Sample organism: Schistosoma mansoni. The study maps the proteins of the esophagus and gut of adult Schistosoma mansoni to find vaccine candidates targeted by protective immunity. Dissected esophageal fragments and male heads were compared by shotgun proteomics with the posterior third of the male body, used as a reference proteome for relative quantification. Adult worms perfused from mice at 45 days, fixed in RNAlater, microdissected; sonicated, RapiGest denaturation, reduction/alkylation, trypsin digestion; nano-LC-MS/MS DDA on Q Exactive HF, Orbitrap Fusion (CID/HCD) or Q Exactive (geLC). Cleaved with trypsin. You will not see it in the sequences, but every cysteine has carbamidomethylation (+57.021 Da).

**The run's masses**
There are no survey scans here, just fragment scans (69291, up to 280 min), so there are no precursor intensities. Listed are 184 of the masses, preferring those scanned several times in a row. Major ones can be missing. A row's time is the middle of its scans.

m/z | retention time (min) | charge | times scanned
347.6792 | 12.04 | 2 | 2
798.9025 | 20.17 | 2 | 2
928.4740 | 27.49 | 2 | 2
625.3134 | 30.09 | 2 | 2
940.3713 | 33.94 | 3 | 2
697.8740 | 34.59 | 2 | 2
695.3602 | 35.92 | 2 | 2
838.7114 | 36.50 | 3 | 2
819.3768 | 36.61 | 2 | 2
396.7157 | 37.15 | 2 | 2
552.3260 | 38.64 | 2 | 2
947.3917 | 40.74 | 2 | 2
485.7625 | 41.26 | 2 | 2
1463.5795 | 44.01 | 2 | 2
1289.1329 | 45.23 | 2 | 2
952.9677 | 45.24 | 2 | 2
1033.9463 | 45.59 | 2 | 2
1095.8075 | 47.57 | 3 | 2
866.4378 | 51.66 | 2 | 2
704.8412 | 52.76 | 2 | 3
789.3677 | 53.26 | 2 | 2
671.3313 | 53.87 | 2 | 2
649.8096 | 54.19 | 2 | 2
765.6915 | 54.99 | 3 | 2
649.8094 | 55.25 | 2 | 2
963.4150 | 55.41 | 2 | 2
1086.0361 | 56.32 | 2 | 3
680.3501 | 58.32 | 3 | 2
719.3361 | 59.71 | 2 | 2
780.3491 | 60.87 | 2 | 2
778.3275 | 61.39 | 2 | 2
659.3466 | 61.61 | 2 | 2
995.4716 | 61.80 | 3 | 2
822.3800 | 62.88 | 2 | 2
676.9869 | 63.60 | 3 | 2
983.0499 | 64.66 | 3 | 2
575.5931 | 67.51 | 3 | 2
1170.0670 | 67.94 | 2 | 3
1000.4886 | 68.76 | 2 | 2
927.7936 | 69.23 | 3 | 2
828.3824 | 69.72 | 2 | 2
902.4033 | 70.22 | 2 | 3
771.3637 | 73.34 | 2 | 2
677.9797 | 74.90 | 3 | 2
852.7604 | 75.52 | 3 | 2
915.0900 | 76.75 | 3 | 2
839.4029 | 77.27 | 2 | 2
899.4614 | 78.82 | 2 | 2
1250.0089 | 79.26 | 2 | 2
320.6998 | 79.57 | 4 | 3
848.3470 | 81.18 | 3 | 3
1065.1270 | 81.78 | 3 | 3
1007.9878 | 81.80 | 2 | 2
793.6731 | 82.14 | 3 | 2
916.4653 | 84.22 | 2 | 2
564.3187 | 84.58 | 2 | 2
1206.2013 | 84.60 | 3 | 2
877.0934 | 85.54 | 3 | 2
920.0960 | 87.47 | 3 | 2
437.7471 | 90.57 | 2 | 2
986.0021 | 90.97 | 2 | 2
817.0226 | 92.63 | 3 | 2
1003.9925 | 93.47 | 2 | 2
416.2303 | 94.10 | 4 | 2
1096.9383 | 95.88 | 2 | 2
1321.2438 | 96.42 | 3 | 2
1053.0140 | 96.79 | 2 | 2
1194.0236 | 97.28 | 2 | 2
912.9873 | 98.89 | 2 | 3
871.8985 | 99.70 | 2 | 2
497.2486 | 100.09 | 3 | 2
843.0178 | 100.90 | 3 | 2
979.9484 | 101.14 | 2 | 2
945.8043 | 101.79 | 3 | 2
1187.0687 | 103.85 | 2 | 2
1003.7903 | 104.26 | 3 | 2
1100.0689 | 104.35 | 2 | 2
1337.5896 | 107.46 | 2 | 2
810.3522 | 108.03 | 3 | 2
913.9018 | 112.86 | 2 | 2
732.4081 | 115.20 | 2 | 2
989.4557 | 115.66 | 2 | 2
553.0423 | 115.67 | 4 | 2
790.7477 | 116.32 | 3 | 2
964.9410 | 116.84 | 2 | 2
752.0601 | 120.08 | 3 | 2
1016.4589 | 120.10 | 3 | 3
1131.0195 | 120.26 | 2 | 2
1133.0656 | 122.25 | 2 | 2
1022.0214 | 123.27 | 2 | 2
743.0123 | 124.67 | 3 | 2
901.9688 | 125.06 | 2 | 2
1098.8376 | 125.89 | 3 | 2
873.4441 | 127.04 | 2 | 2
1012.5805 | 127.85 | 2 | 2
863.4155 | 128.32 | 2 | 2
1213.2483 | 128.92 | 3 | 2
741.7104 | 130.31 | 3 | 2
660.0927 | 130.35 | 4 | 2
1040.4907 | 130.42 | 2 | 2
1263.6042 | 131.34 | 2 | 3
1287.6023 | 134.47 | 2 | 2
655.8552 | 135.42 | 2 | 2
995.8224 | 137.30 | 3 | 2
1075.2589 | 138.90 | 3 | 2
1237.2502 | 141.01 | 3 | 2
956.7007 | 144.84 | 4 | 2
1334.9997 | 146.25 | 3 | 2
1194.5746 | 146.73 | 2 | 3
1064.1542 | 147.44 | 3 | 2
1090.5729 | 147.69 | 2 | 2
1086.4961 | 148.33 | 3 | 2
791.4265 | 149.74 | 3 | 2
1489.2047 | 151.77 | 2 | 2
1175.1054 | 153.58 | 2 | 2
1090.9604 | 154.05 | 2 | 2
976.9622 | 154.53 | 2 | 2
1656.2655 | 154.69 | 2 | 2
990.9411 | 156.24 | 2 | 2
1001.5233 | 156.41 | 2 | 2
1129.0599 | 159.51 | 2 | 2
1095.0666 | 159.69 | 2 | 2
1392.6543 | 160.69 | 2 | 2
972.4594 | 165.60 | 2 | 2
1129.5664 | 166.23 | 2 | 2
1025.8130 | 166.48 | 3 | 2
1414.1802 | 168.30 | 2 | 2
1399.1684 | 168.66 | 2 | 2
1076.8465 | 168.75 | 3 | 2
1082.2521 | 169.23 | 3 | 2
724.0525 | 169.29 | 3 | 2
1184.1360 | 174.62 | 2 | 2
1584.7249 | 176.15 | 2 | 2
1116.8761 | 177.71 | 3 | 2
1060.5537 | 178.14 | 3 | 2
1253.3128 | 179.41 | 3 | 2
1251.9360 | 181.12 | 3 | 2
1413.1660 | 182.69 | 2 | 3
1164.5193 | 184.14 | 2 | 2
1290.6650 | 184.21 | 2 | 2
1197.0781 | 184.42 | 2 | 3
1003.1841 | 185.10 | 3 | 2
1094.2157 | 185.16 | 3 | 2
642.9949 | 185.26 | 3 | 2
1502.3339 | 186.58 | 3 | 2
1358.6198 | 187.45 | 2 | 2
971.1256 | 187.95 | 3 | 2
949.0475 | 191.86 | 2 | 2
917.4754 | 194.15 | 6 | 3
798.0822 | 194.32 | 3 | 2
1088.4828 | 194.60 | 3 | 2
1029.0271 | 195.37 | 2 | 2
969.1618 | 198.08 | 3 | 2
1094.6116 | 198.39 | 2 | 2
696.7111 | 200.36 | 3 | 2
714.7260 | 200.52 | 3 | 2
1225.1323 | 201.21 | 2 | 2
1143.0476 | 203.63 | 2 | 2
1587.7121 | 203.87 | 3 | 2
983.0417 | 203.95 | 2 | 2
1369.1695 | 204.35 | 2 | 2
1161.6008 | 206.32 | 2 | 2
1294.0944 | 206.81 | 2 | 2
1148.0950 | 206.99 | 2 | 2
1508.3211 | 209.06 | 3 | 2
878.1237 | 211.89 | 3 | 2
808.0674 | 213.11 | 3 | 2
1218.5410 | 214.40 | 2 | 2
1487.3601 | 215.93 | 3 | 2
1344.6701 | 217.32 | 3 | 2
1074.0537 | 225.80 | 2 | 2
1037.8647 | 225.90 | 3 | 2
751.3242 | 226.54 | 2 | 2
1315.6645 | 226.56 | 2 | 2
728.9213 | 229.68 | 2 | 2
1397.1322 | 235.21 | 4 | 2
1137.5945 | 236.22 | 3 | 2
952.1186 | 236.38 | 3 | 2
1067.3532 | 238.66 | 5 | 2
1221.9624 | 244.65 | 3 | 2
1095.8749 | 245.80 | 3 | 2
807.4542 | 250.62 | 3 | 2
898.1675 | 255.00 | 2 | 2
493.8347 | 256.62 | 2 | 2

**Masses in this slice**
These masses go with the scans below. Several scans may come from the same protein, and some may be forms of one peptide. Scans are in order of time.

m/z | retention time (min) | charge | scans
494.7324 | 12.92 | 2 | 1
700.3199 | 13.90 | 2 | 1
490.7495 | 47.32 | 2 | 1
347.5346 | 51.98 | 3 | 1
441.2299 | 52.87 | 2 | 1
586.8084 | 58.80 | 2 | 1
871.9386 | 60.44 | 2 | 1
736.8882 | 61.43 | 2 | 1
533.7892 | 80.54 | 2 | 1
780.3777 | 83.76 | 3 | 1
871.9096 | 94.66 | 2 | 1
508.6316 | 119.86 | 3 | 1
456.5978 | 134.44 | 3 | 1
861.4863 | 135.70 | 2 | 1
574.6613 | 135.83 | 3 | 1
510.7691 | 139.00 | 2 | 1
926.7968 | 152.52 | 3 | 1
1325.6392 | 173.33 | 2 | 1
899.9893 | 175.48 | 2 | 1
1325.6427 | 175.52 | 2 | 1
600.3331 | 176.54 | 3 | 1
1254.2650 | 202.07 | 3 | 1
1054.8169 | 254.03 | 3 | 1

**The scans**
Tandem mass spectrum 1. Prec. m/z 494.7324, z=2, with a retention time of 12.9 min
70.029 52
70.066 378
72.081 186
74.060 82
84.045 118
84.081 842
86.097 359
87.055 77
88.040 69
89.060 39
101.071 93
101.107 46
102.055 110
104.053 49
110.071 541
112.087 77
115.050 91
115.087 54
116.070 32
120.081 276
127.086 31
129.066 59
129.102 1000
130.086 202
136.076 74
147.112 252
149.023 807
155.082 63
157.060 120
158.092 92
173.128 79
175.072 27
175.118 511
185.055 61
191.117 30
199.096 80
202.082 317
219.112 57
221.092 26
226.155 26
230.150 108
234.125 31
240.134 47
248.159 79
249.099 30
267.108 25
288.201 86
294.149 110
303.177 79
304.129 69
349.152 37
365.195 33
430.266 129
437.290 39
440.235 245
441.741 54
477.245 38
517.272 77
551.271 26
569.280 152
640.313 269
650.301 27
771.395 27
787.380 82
Peak annotations:
175.118: y1
303.177: y2
440.235: y3
569.280: y4
640.313: y5
787.380: y6
202.082: b2
349.152: b3
158.092: y1-NH3
551.271: y4-H2O
185.055: b2-NH3
84.045: imm(E-H2O)
87.055: imm(N)
101.071: imm(Q)
102.055: imm(E)
110.071: imm(H)
112.087: imm(R-NH3)
120.081: imm(F)
Assignment: SNFAEHQR 0.99
Source protein: Transformer-2-related (G4VMJ2)

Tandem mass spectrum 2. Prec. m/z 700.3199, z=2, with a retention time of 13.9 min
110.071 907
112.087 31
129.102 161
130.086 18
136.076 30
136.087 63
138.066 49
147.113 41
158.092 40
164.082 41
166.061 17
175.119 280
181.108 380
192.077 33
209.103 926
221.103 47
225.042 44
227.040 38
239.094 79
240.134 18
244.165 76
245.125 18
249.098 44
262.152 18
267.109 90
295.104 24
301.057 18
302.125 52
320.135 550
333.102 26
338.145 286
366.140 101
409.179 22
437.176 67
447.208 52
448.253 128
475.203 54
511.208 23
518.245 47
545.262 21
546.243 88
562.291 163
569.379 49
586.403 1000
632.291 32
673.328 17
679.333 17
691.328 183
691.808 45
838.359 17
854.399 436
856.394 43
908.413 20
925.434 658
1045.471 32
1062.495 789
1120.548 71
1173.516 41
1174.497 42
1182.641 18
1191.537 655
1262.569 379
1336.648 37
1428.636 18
Peak annotations:
175.119: y1
262.152: y2
448.253: y4
562.291: y5
691.328: y6
854.399: y7
925.434: y8
1062.495: y9
1191.537: y10
1262.569: y11
209.103: b2
338.145: b3
475.203: b4
546.243: b5
838.359: b7
158.092: y1-NH3
245.125: y2-NH3
545.262: y5-NH3
673.328: y6-H2O
908.413: y8-NH3
1045.471: y9-NH3
1173.516: y10-H2O
1174.497: y10-NH3
320.135: b3-H2O
511.208: b9-H2O²⁺
181.108: a2
447.208: a4
518.245: a5
691.808: precursor-NH3²⁺
249.098: internal EH-H2O
267.109: internal EH
409.179: internal AEHA
110.071: imm(H)
112.087: imm(R-NH3)
136.076: imm(Y)
Assignment: HAEHAYENSVSR 0.99
Source protein: Transformer-2-related (G4VMJ2)

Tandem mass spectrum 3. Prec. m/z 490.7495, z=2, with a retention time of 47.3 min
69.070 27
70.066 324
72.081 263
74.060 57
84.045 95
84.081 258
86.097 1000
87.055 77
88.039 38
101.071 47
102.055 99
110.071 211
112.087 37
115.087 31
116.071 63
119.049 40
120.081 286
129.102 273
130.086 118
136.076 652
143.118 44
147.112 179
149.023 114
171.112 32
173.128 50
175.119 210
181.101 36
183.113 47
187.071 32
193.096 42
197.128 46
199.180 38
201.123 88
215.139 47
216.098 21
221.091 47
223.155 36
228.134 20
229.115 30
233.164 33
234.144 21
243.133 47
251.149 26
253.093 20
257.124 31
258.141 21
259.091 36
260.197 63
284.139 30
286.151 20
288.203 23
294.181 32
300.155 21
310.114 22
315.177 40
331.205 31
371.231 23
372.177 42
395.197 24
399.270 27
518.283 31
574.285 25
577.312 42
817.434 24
Peak annotations:
147.112: y1
260.197: y2
518.283: y4
817.434: y7
221.091: b2
129.102: y1-H2O
130.086: y1-NH3
371.231: y3-H2O
193.096: a2
300.155: internal GEI
372.177: internal EIE
84.045: imm(E-H2O)
84.081: imm(K-NH3)
86.097: imm(L/I)
102.055: imm(E)
136.076: imm(Y)
Assignment: YGEIEEIK 0.99
Source protein: Transformer-2-related (G4VMJ2)

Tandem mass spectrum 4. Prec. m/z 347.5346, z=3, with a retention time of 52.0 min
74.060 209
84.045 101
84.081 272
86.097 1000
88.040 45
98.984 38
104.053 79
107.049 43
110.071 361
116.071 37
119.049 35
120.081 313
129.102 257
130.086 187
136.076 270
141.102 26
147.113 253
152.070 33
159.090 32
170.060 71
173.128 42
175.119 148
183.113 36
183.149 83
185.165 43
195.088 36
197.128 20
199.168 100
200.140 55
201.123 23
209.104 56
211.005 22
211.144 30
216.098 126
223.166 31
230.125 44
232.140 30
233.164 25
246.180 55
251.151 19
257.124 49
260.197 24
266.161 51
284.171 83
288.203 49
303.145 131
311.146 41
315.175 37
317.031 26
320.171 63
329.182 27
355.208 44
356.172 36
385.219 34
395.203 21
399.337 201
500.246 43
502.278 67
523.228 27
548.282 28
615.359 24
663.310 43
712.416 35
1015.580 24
Peak annotations:
147.113: y1
74.060: y1²⁺
284.171: y2
355.208: y3
502.278: y4
615.359: y5
712.416: y6
216.098: b2
329.182: b3
129.102: y1-H2O
130.086: y1-NH3
266.161: y2-H2O
183.149: internal LP-CO
209.104: internal AH
211.144: internal LP
356.172: internal FAH
84.081: imm(K-NH3)
86.097: imm(L/I)
110.071: imm(H)
120.081: imm(F)
Assignment: TNLPIFAHK 0.99
Source protein: Sorting nexin-3 (G4VLM8)

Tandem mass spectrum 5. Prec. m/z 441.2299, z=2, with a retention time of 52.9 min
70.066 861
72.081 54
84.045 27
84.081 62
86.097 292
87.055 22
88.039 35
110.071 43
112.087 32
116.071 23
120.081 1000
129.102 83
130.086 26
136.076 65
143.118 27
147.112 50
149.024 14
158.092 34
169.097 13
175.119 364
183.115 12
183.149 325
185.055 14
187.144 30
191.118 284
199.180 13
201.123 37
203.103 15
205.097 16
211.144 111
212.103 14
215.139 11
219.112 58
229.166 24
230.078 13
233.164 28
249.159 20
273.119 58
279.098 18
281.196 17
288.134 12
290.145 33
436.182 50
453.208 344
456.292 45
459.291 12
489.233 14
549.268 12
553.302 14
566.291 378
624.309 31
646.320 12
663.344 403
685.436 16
Peak annotations:
175.119: y1
290.145: y2
453.208: y3
566.291: y4
663.344: y5
219.112: b2
158.092: y1-NH3
273.119: y2-NH3
436.182: y3-NH3
549.268: y4-NH3
646.320: y5-NH3
191.118: a2
169.097: internal AP
183.149: internal PL-CO
211.144: internal PL
279.098: internal YD
489.233: internal PLYD
70.066: imm(P)
86.097: imm(L/I)
88.039: imm(D)
112.087: imm(R-NH3)
120.081: imm(F)
136.076: imm(Y)
Assignment: FAPLYDR 0.99
Source protein: 10 kDa heat shock protein, mitochondrial (G4VML2)

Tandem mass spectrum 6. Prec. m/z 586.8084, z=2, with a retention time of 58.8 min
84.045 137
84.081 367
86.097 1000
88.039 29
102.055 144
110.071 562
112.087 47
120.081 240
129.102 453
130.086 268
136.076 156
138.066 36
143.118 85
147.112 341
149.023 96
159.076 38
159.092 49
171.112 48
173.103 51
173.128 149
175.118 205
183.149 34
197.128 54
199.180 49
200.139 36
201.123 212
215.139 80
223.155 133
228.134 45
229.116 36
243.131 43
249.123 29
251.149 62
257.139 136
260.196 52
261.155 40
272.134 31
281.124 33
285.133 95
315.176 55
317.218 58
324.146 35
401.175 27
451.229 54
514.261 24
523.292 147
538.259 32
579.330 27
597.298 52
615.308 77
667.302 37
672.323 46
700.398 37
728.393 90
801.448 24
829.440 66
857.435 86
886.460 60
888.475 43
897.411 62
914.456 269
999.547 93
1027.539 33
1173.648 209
Peak annotations:
147.112: y1
261.155: y2
251.149: b2
129.102: y1-H2O
130.086: y1-NH3
223.155: a2
84.045: imm(E-H2O)
84.081: imm(K-NH3)
86.097: imm(L/I)
102.055: imm(E)
110.071: imm(H)
120.081: imm(F)
Assignment: HINLESFANK 0.90
Source protein: Isocitrate dehydrogenase [NAD] subunit, mitochondrial (A0A3Q0KCX7)

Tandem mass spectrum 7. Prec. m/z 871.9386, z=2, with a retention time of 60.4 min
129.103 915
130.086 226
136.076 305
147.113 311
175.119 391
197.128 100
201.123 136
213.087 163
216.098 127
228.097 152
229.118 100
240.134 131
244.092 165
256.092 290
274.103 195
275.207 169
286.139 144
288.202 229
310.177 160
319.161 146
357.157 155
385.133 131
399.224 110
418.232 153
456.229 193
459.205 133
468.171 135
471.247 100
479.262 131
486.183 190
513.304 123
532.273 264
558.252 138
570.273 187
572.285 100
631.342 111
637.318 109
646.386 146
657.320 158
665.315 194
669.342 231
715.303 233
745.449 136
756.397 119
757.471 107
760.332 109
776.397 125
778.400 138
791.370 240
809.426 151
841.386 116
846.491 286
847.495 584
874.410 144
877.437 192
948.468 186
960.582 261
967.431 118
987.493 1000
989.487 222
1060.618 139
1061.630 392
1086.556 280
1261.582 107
Peak annotations:
147.113: y1
319.161: y3
418.232: y4
532.273: y5
631.342: y6
791.370: y7
987.493: y9
1086.556: y10
244.092: b2
558.252: b5
657.320: b6
129.103: y1-H2O
130.086: y1-NH3
216.098: a2
286.139: internal GEV
357.157: internal PVC
456.229: internal VPVC
570.273: internal PVCVN
669.342: internal PVCVNV
Assignment: NEKGEVVPVCVNVGDK 0.99
Source protein: 10 kDa heat shock protein, mitochondrial (G4VML2)

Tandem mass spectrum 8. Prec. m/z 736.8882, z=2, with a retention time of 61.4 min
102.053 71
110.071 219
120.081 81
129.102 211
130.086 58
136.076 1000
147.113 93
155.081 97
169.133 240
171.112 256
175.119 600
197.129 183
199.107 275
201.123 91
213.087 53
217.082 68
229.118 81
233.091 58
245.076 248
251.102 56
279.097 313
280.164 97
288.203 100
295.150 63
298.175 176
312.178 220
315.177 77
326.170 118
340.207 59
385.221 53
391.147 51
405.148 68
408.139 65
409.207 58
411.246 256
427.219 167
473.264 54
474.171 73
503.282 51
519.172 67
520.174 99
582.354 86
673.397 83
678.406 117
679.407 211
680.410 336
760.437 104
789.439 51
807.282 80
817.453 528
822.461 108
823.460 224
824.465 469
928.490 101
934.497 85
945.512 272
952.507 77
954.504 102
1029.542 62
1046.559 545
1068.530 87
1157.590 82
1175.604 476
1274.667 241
Peak annotations:
175.119: y1
288.203: y2
673.397: y6
760.437: y7
817.453: y8
945.512: y9
473.264: y9²⁺
1046.559: y10
1175.604: y11
1274.667: y12
199.107: b2
298.175: b3
427.219: b4
385.221: y3-NH3
928.490: y9-NH3
1029.542: y10-NH3
1157.590: y11-H2O
280.164: b3-H2O
409.207: b4-H2O
171.112: a2
326.170: internal PVE
Assignment: TPVETQGSSALNLR 0.99
Source protein: Isocitrate dehydrogenase [NAD] subunit, mitochondrial (A0A3Q0KCX7)

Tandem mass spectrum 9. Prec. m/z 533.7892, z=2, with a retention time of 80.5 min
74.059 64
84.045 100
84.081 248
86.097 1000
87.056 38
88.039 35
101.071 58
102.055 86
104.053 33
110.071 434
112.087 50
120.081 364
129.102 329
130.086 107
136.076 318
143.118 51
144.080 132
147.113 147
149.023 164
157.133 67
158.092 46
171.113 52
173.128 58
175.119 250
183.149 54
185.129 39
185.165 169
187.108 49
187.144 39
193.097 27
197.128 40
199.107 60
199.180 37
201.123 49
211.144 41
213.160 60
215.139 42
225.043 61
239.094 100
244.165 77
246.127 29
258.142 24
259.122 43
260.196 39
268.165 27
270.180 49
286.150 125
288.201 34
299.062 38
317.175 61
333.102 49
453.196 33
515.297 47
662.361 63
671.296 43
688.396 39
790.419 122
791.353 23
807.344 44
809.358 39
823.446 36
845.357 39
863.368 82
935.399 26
Peak annotations:
175.119: y1
213.160: b2
270.180: b3
158.092: y1-NH3
515.297: y5-CH4SO
662.361: y6-CH4SO
790.419: y8-CH4SO
185.165: a2
258.142: internal GLS
86.097: imm(L/I)
104.053: imm(M)
112.087: imm(R-NH3)
120.081: imm(F)
Assignment: VLGAFGLSM[+15.9949]R 0.90
Source protein: Transformer-2-related (G4VMJ2)

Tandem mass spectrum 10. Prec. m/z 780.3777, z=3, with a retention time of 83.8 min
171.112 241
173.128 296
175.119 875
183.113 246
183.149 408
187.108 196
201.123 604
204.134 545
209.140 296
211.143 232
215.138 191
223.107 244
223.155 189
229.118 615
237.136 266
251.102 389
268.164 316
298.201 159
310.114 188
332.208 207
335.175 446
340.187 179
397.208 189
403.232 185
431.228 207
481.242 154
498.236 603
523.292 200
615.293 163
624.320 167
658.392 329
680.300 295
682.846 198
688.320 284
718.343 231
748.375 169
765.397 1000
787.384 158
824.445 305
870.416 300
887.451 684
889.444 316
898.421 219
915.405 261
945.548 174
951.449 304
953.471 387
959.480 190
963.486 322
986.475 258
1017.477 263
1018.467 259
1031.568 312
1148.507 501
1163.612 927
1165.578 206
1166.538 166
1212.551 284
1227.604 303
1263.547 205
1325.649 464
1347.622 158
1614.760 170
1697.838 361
Peak annotations:
204.134: y2
335.175: y3
498.236: y4
765.397: y7
963.486: y9
1697.838: y15
229.118: b2
187.108: y2-NH3
748.375: y7-NH3
680.300: b11-NH3²⁺
201.123: a2
268.164: internal PGI
Assignment: IDYSYTERPHNPTPGIYMGK 0.90
Source protein: Transformer-2-related (G4VMJ2)
Probable co-eluting peptide: GLYPLETVQTM[+15.9949]HR [z=2] - b2 171.112, y1 175.119, b4 431.228, y5 688.320, y6 787.384, y8 1017.477, y10 1227.604

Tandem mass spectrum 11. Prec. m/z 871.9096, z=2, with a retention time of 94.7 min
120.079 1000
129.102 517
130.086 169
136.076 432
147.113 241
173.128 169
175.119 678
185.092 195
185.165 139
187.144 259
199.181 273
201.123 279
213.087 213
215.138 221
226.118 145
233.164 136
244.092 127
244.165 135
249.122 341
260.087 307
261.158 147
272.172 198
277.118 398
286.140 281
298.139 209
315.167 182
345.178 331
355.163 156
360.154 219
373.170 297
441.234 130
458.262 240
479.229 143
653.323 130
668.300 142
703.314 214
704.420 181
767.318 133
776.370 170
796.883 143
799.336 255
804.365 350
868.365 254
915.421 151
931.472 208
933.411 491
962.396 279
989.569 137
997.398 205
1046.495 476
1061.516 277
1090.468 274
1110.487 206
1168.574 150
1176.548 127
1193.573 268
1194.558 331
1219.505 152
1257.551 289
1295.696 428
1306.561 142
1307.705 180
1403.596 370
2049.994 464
Peak annotations:
147.113: y1
479.229: y4
767.318: y6
868.365: y7
997.398: y8
1110.487: y9
1257.551: y10
201.123: b2
373.170: b4
129.102: y1-H2O
130.086: y1-NH3
703.314: y6-CH4SO
804.365: y7-CH4SO
933.411: y8-CH4SO
1046.495: y9-CH4SO
298.139: b3-H2O
355.163: b4-H2O
173.128: a2
345.178: a4
260.087: internal SDG
286.140: internal DGL
120.079: imm(F)
Assignment: LSDGLFLETCQNM[+15.9949]AK 0.99
Source protein: Isocitrate dehydrogenase [NAD] subunit, mitochondrial (A0A3Q0KCX7)
Probable co-eluting peptide: IIDPSEQYMTYNDR [z=2] - y1 175.119, y5 668.300, y6 799.336, y8 1090.468, y9 1219.505, y11 1403.596

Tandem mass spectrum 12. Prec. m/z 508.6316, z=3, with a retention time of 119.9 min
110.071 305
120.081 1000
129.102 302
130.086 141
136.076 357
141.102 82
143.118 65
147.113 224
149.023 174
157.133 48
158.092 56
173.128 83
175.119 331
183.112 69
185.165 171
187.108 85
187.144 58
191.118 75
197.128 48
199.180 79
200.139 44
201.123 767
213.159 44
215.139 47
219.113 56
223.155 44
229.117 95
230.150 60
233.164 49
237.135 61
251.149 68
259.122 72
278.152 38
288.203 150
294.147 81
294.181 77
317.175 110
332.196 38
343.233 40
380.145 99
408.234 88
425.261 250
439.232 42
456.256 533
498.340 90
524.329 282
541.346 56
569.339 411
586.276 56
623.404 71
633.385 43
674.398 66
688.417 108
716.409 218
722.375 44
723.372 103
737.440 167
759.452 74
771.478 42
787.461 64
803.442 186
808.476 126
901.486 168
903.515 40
Peak annotations:
175.119: y1
288.203: y2
425.261: y3
524.329: y4
623.404: y5
737.440: y6
808.476: y7
456.256: b4
569.339: b5
716.409: b6
901.486: b8
158.092: y1-NH3
408.234: y3-NH3
439.232: b4-NH3
541.346: a5
688.417: a6
191.118: internal FA-CO
201.123: internal LD-CO
219.113: internal FA
223.155: internal HI-CO
229.117: internal LD
237.135: internal VH
251.149: internal HI
332.196: internal LFA
110.071: imm(H)
120.081: imm(F)
Assignment: RALDLFANVVHIR 0.99
Source protein: Isocitrate dehydrogenase [NAD] subunit, mitochondrial (A0A3Q0KCX7)

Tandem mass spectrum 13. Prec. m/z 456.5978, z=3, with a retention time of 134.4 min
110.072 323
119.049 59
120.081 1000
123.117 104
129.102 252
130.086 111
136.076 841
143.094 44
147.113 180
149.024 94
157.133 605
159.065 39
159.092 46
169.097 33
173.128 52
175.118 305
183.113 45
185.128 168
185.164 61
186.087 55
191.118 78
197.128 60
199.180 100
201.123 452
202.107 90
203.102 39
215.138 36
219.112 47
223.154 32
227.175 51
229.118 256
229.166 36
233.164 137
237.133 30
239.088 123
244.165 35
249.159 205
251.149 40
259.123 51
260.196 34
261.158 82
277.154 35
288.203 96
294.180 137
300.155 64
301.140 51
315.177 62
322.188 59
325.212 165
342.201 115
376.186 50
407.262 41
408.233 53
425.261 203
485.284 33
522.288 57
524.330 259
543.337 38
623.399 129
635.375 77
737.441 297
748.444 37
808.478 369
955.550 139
Relative to scan 12, the neutral mass is about 156.10 Da lighter. Shared peaks include that scan's y1, y2, y3, y4, y5, y6 and y7. Shifted by that mass: that scan's b4 to 300.155 (b3 here).
Peak annotations:
175.118: y1
288.203: y2
425.261: y3
524.330: y4
623.399: y5
737.441: y6
808.478: y7
955.550: y8
185.128: b2
300.155: b3
408.233: y3-NH3
157.133: a2
186.087: internal AN
191.118: internal FA-CO
201.123: internal LD-CO
219.112: internal FA
223.154: internal HI-CO
229.118: internal LD
233.164: internal LF-CO
237.133: internal VH
251.149: internal HI
261.158: internal LF
342.201: internal LDL
376.186: internal DLF
110.072: imm(H)
120.081: imm(F)
Assignment: ALDLFANVVHIR 0.99
Source protein: Isocitrate dehydrogenase [NAD] subunit, mitochondrial (A0A3Q0KCX7)

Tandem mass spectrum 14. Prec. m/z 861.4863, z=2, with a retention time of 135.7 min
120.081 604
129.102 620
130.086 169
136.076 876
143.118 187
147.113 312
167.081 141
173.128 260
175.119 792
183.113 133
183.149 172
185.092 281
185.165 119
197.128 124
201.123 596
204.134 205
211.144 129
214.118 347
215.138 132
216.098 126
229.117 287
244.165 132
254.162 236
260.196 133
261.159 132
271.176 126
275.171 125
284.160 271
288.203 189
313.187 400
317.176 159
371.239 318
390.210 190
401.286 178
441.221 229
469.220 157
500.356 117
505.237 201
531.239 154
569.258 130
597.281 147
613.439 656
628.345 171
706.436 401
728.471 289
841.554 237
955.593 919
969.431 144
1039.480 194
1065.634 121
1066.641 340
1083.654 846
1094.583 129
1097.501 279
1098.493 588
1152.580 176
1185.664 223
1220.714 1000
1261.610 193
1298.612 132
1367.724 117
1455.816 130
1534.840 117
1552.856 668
Peak annotations:
175.119: y1
288.203: y2
401.286: y3
500.356: y4
613.439: y5
728.471: y6
841.554: y7
955.593: y8
1083.654: y9
1220.714: y10
441.221: b8²⁺
271.176: y2-NH3
1065.634: y9-H2O
1534.840: y13-NH3
143.118: a2
469.220: internal PSFH
597.281: internal PSFHQ
120.081: imm(F)
Assignment: GIPSFHQNLDLVIIR 0.99
Source protein: Isocitrate dehydrogenase [NAD] subunit, mitochondrial (A0A3Q0KCX7)

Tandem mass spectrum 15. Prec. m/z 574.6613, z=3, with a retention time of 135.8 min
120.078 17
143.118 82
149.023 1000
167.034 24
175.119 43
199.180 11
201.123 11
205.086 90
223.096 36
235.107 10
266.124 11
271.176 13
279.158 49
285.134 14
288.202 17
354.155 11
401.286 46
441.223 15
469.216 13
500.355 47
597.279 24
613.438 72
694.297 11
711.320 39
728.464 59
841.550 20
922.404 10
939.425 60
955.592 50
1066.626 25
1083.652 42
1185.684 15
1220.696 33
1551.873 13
The same neutral mass as scan 14, at another charge and at about the same time. Recurring here: scan 14's y2, y3, y4, y5, y6, y7, y8 and y9.
Peak annotations:
175.119: y1
288.202: y2
401.286: y3
500.355: y4
613.438: y5
728.464: y6
841.550: y7
955.592: y8
1083.652: y9
1551.873: y13
271.176: y2-NH3
1066.626: y9-NH3
143.118: a2
469.216: internal PSFH
597.279: internal PSFHQ
711.320: internal PSFHQN
120.078: imm(F)
Assignment: GIPSFHQNLDLVIIR 0.99
Source protein: Isocitrate dehydrogenase [NAD] subunit, mitochondrial (A0A3Q0KCX7)

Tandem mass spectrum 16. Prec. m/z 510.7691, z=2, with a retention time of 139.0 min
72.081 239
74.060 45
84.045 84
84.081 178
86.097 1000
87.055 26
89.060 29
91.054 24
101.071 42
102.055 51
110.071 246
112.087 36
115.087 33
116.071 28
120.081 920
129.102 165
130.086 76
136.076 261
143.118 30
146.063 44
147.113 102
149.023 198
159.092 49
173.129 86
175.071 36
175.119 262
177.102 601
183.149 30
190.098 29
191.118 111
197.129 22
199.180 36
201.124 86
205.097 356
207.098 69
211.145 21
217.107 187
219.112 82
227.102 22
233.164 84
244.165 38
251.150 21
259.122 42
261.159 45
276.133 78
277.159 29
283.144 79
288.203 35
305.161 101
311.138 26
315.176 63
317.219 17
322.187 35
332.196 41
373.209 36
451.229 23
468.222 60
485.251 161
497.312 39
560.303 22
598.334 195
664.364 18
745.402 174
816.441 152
Peak annotations:
175.119: y1
322.187: y2
485.251: y3
598.334: y4
745.402: y5
373.209: y5²⁺
816.441: y6
205.097: b2
276.133: b3
305.161: y2-NH3
468.222: y3-NH3
177.102: a2
191.118: internal FA-CO
219.112: internal FA
233.164: internal FI-CO
261.159: internal FI
283.144: internal YF-CO
311.138: internal YF
332.196: internal AFI
86.097: imm(L/I)
112.087: imm(R-NH3)
120.081: imm(F)
136.076: imm(Y)
Assignment: GFAFIYFR 0.99
Source protein: Transformer-2-related (G4VMJ2)

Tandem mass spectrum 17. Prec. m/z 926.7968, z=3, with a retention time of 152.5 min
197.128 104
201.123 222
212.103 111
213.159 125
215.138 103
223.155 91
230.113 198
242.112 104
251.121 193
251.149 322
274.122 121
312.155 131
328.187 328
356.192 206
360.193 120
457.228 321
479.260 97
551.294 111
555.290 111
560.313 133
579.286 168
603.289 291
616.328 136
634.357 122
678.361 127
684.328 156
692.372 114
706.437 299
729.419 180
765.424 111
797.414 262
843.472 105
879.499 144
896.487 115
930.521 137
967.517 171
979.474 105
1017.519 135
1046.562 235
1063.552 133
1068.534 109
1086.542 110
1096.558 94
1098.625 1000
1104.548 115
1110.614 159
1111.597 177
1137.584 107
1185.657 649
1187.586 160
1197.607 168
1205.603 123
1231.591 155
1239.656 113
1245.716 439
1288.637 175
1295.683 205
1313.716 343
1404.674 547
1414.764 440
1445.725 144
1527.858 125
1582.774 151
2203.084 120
Peak annotations:
356.192: y3
555.290: y5
684.328: y6
797.414: y7
896.487: y8
967.517: y9
1096.558: y10
1197.607: y11
616.328: b6
729.419: b7
1017.519: b11
1104.548: b12
1205.603: b13
201.123: y2-H2O
457.228: b10-NH3²⁺
1086.542: b12-H2O
1187.586: b13-H2O
1288.637: b14-H2O
Assignment: KALTSDIGGSSSTTQFTEAVLEQAHIS 0.99
Source protein: Isocitrate dehydrogenase [NAD] subunit, mitochondrial (A0A3Q0KCX7)

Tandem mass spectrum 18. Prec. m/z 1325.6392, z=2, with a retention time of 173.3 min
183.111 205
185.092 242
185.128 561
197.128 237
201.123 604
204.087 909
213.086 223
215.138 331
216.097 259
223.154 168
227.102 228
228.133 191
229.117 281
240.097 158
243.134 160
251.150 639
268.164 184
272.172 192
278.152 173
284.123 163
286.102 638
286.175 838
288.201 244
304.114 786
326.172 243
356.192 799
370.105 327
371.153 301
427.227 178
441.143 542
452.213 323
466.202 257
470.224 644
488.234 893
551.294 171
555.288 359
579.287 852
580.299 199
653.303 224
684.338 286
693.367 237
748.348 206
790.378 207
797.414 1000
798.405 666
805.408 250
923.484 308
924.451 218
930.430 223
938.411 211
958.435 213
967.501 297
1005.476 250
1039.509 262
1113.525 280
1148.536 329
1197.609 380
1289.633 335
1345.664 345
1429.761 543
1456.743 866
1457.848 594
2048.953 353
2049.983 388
Compared with scan 17, the neutral mass is about 128.10 Da lighter. Recurring here: scan 17's y3, y5, y7 and y11. Shifted by that mass: scan 17's b6 to 488.234 (b5 here).
Peak annotations:
356.192: y3
427.227: y4
555.288: y5
797.414: y7
1197.609: y11
2049.983: y20
185.128: b2
286.175: b3
488.234: b5
201.123: y2-H2O
268.164: b3-H2O
470.224: b5-H2O
228.133: internal IGG
286.102: internal TSD-H2O
304.114: internal TSD
466.202: internal EQAH
Assignment: ALTSDIGGSSSTTQFTEAVLEQAHIS 0.90
Source protein: Isocitrate dehydrogenase [NAD] subunit, mitochondrial (A0A3Q0KCX7)

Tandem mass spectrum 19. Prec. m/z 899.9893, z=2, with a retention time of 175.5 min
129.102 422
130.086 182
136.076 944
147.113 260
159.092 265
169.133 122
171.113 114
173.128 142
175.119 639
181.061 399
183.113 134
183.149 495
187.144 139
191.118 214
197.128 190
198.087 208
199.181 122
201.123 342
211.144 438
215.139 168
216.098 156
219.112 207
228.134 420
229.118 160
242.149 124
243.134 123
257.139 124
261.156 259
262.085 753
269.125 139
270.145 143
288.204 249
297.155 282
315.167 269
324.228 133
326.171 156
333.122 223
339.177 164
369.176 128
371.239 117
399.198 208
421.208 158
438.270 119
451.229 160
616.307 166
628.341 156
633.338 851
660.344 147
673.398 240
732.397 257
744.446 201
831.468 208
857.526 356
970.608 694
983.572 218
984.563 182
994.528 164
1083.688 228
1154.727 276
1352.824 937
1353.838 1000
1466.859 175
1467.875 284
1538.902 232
Peak annotations:
175.119: y1
288.204: y2
673.398: y6
857.526: y8
970.608: y9
1083.688: y10
1154.727: y11
1352.824: y13
1466.859: y14
262.085: b2
333.122: b3
198.087: b2-CH4SO
269.125: b3-CH4SO
270.145: internal PTA
1353.838: y13 isotope
Assignment: NM[+15.9949]ANPTAILLASANLLR 0.90
Source protein: Isocitrate dehydrogenase [NAD] subunit, mitochondrial (A0A3Q0KCX7)

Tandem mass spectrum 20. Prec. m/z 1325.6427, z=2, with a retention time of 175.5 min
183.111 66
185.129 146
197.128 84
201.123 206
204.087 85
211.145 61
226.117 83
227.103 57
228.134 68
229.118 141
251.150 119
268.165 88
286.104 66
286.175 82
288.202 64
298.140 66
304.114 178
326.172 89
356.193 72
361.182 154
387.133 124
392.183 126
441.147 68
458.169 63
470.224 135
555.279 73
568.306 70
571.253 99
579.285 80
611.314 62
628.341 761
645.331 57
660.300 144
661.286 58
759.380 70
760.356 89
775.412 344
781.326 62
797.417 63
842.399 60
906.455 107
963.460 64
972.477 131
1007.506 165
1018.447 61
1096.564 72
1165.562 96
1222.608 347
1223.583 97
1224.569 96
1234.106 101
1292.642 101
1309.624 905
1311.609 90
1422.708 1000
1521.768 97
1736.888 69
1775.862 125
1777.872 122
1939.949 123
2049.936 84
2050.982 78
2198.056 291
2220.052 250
The same precursor as scan 18, but 2 min later. The peaks in common include scan 18's b2, b3, y3 and y7.
Peak annotations:
356.193: y3
797.417: y7
1096.564: y10
185.129: b2
286.175: b3
201.123: y2-H2O
268.165: b3-H2O
470.224: b5-H2O
Assignment: ALTSDIGGSSSTTQFTEAVLEQAHIS 0.90
Source protein: Isocitrate dehydrogenase [NAD] subunit, mitochondrial (A0A3Q0KCX7)

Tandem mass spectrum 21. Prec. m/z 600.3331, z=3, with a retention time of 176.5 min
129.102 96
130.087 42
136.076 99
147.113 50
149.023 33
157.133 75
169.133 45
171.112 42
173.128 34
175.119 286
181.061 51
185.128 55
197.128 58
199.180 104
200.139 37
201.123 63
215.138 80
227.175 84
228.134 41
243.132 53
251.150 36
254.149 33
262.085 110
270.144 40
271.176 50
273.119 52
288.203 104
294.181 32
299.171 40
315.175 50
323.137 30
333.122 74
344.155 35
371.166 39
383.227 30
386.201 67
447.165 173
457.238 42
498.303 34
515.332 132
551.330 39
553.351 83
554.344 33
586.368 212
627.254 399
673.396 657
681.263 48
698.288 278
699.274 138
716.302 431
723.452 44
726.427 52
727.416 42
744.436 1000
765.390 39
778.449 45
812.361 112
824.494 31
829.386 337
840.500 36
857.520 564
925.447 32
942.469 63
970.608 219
The same neutral mass as scan 19, in a different charge state. The peaks in common include that scan's b2, b3, y1, y2, y6, y8 and y9.
Peak annotations:
175.119: y1
288.203: y2
515.332: y4
586.368: y5
673.396: y6
744.436: y7
857.520: y8
970.608: y9
262.085: b2
333.122: b3
447.165: b4
716.302: b7
829.386: b8
942.469: b9
271.176: y2-NH3
498.303: y4-NH3
726.427: y7-H2O
840.500: y8-NH3
627.254: b6-H2O
698.288: b7-H2O
699.274: b7-NH3
765.390: b8-CH4SO
812.361: b8-NH3
925.447: b9-NH3
157.133: internal AI-CO
185.128: internal AI
199.180: internal IL-CO
200.139: internal NL-CO
227.175: internal IL
228.134: internal NL
270.144: internal PTA
273.119: internal SAN
299.171: internal ANL
344.155: internal ASAN
383.227: internal PTAI
386.201: internal SANL
Assignment: NM[+15.9949]ANPTAILLASANLLR 0.99
Source protein: Isocitrate dehydrogenase [NAD] subunit, mitochondrial (A0A3Q0KCX7)

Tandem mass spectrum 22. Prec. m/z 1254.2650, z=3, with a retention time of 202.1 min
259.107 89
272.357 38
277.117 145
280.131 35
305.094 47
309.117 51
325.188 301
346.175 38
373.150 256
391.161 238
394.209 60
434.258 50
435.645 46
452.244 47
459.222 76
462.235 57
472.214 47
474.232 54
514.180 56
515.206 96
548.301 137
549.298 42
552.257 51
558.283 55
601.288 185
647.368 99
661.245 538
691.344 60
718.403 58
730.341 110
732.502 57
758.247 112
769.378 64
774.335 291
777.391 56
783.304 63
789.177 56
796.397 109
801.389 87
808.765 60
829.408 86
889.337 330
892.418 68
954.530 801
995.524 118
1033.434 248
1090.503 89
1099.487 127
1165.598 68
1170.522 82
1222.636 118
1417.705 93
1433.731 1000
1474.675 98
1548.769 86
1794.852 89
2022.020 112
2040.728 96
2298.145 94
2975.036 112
Peak annotations:
434.258: y4
548.301: y5
647.368: y6
718.403: y7
1222.636: y12
1433.731: y14
1548.769: y15
277.117: b2
391.161: b3
259.107: b2-H2O
373.150: b3-H2O
472.214: b4-H2O
796.397: b7-H2O
325.188: internal PVQ
462.235: internal LYNA
730.341: internal PVQFEE
Assignment: EFNVPVQFEEVNFGFSDNLDPNGGLYNAVNSVTK 0.90
Source protein: Isocitrate dehydrogenase [NAD] subunit, mitochondrial (A0A3Q0KCX7)

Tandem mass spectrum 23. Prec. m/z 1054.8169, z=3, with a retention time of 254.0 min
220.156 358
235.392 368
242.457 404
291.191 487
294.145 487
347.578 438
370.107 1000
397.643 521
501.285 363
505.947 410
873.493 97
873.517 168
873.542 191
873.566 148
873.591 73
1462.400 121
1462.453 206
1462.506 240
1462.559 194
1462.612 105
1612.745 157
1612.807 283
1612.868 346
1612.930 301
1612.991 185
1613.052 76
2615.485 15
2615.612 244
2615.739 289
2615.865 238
Peak annotations: no assignments
Assignment: unknown

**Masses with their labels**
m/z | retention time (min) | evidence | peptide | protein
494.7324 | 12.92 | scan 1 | SNFAEHQR | Transformer-2-related (G4VMJ2)
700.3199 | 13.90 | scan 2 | HAEHAYENSVSR | Transformer-2-related (G4VMJ2)
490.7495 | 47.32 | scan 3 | YGEIEEIK | Transformer-2-related (G4VMJ2)
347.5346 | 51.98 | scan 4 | TNLPIFAHK | Sorting nexin-3 (G4VLM8)
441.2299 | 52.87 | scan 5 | FAPLYDR | 10 kDa heat shock protein, mitochondrial (G4VML2)
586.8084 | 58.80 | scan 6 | HINLESFANK | Isocitrate dehydrogenase [NAD] subunit, mitochondrial (A0A3Q0KCX7)
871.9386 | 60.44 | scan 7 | NEKGEVVPVCVNVGDK | 10 kDa heat shock protein, mitochondrial (G4VML2)
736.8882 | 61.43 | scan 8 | TPVETQGSSALNLR | Isocitrate dehydrogenase [NAD] subunit, mitochondrial (A0A3Q0KCX7)
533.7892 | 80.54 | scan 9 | VLGAFGLSM[+15.9949]R | Transformer-2-related (G4VMJ2)
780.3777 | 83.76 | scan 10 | IDYSYTERPHNPTPGIYMGK | Transformer-2-related (G4VMJ2)
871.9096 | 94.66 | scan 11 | LSDGLFLETCQNM[+15.9949]AK | Isocitrate dehydrogenase [NAD] subunit, mitochondrial (A0A3Q0KCX7)
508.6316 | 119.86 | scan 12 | RALDLFANVVHIR | Isocitrate dehydrogenase [NAD] subunit, mitochondrial (A0A3Q0KCX7)
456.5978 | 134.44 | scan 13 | ALDLFANVVHIR | Isocitrate dehydrogenase [NAD] subunit, mitochondrial (A0A3Q0KCX7)
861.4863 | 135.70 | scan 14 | GIPSFHQNLDLVIIR | Isocitrate dehydrogenase [NAD] subunit, mitochondrial (A0A3Q0KCX7)
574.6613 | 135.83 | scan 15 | GIPSFHQNLDLVIIR | Isocitrate dehydrogenase [NAD] subunit, mitochondrial (A0A3Q0KCX7)
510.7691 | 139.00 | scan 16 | GFAFIYFR | Transformer-2-related (G4VMJ2)
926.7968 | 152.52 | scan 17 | KALTSDIGGSSSTTQFTEAVLEQAHIS | Isocitrate dehydrogenase [NAD] subunit, mitochondrial (A0A3Q0KCX7)
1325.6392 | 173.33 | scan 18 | ALTSDIGGSSSTTQFTEAVLEQAHIS | Isocitrate dehydrogenase [NAD] subunit, mitochondrial (A0A3Q0KCX7)
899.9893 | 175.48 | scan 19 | NM[+15.9949]ANPTAILLASANLLR | Isocitrate dehydrogenase [NAD] subunit, mitochondrial (A0A3Q0KCX7)
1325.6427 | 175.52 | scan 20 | ALTSDIGGSSSTTQFTEAVLEQAHIS | Isocitrate dehydrogenase [NAD] subunit, mitochondrial (A0A3Q0KCX7)
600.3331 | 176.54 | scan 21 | NM[+15.9949]ANPTAILLASANLLR | Isocitrate dehydrogenase [NAD] subunit, mitochondrial (A0A3Q0KCX7)
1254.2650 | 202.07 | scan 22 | EFNVPVQFEEVNFGFSDNLDPNGGLYNAVNSVTK | Isocitrate dehydrogenase [NAD] subunit, mitochondrial (A0A3Q0KCX7)
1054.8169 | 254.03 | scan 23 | unknown | -

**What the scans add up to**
- Scans 1, 2, 3, 9, 10 and 16: 6 peptides of Transformer-2-related (G4VMJ2). These scans cover residues 23-34, 119-128, 141-148, 160-167, 192-211 and 224-231 of its 327 residues.
- Scans 5 and 7: 2 peptides of 10 kDa heat shock protein, mitochondrial (G4VML2). These scans cover residues 9-15 and 55-70 of its 102 residues.
- Scans 6, 8, 11, 12, 13, 14, 15, 17, 18, 19, 20, 21 and 22: 10 peptides of Isocitrate dehydrogenase [NAD] subunit, mitochondrial (A0A3Q0KCX7). These scans cover residues 63-96, 107-120, 123-135, 139-153, 213-227, 307-333 and 346-372 of its 372 residues.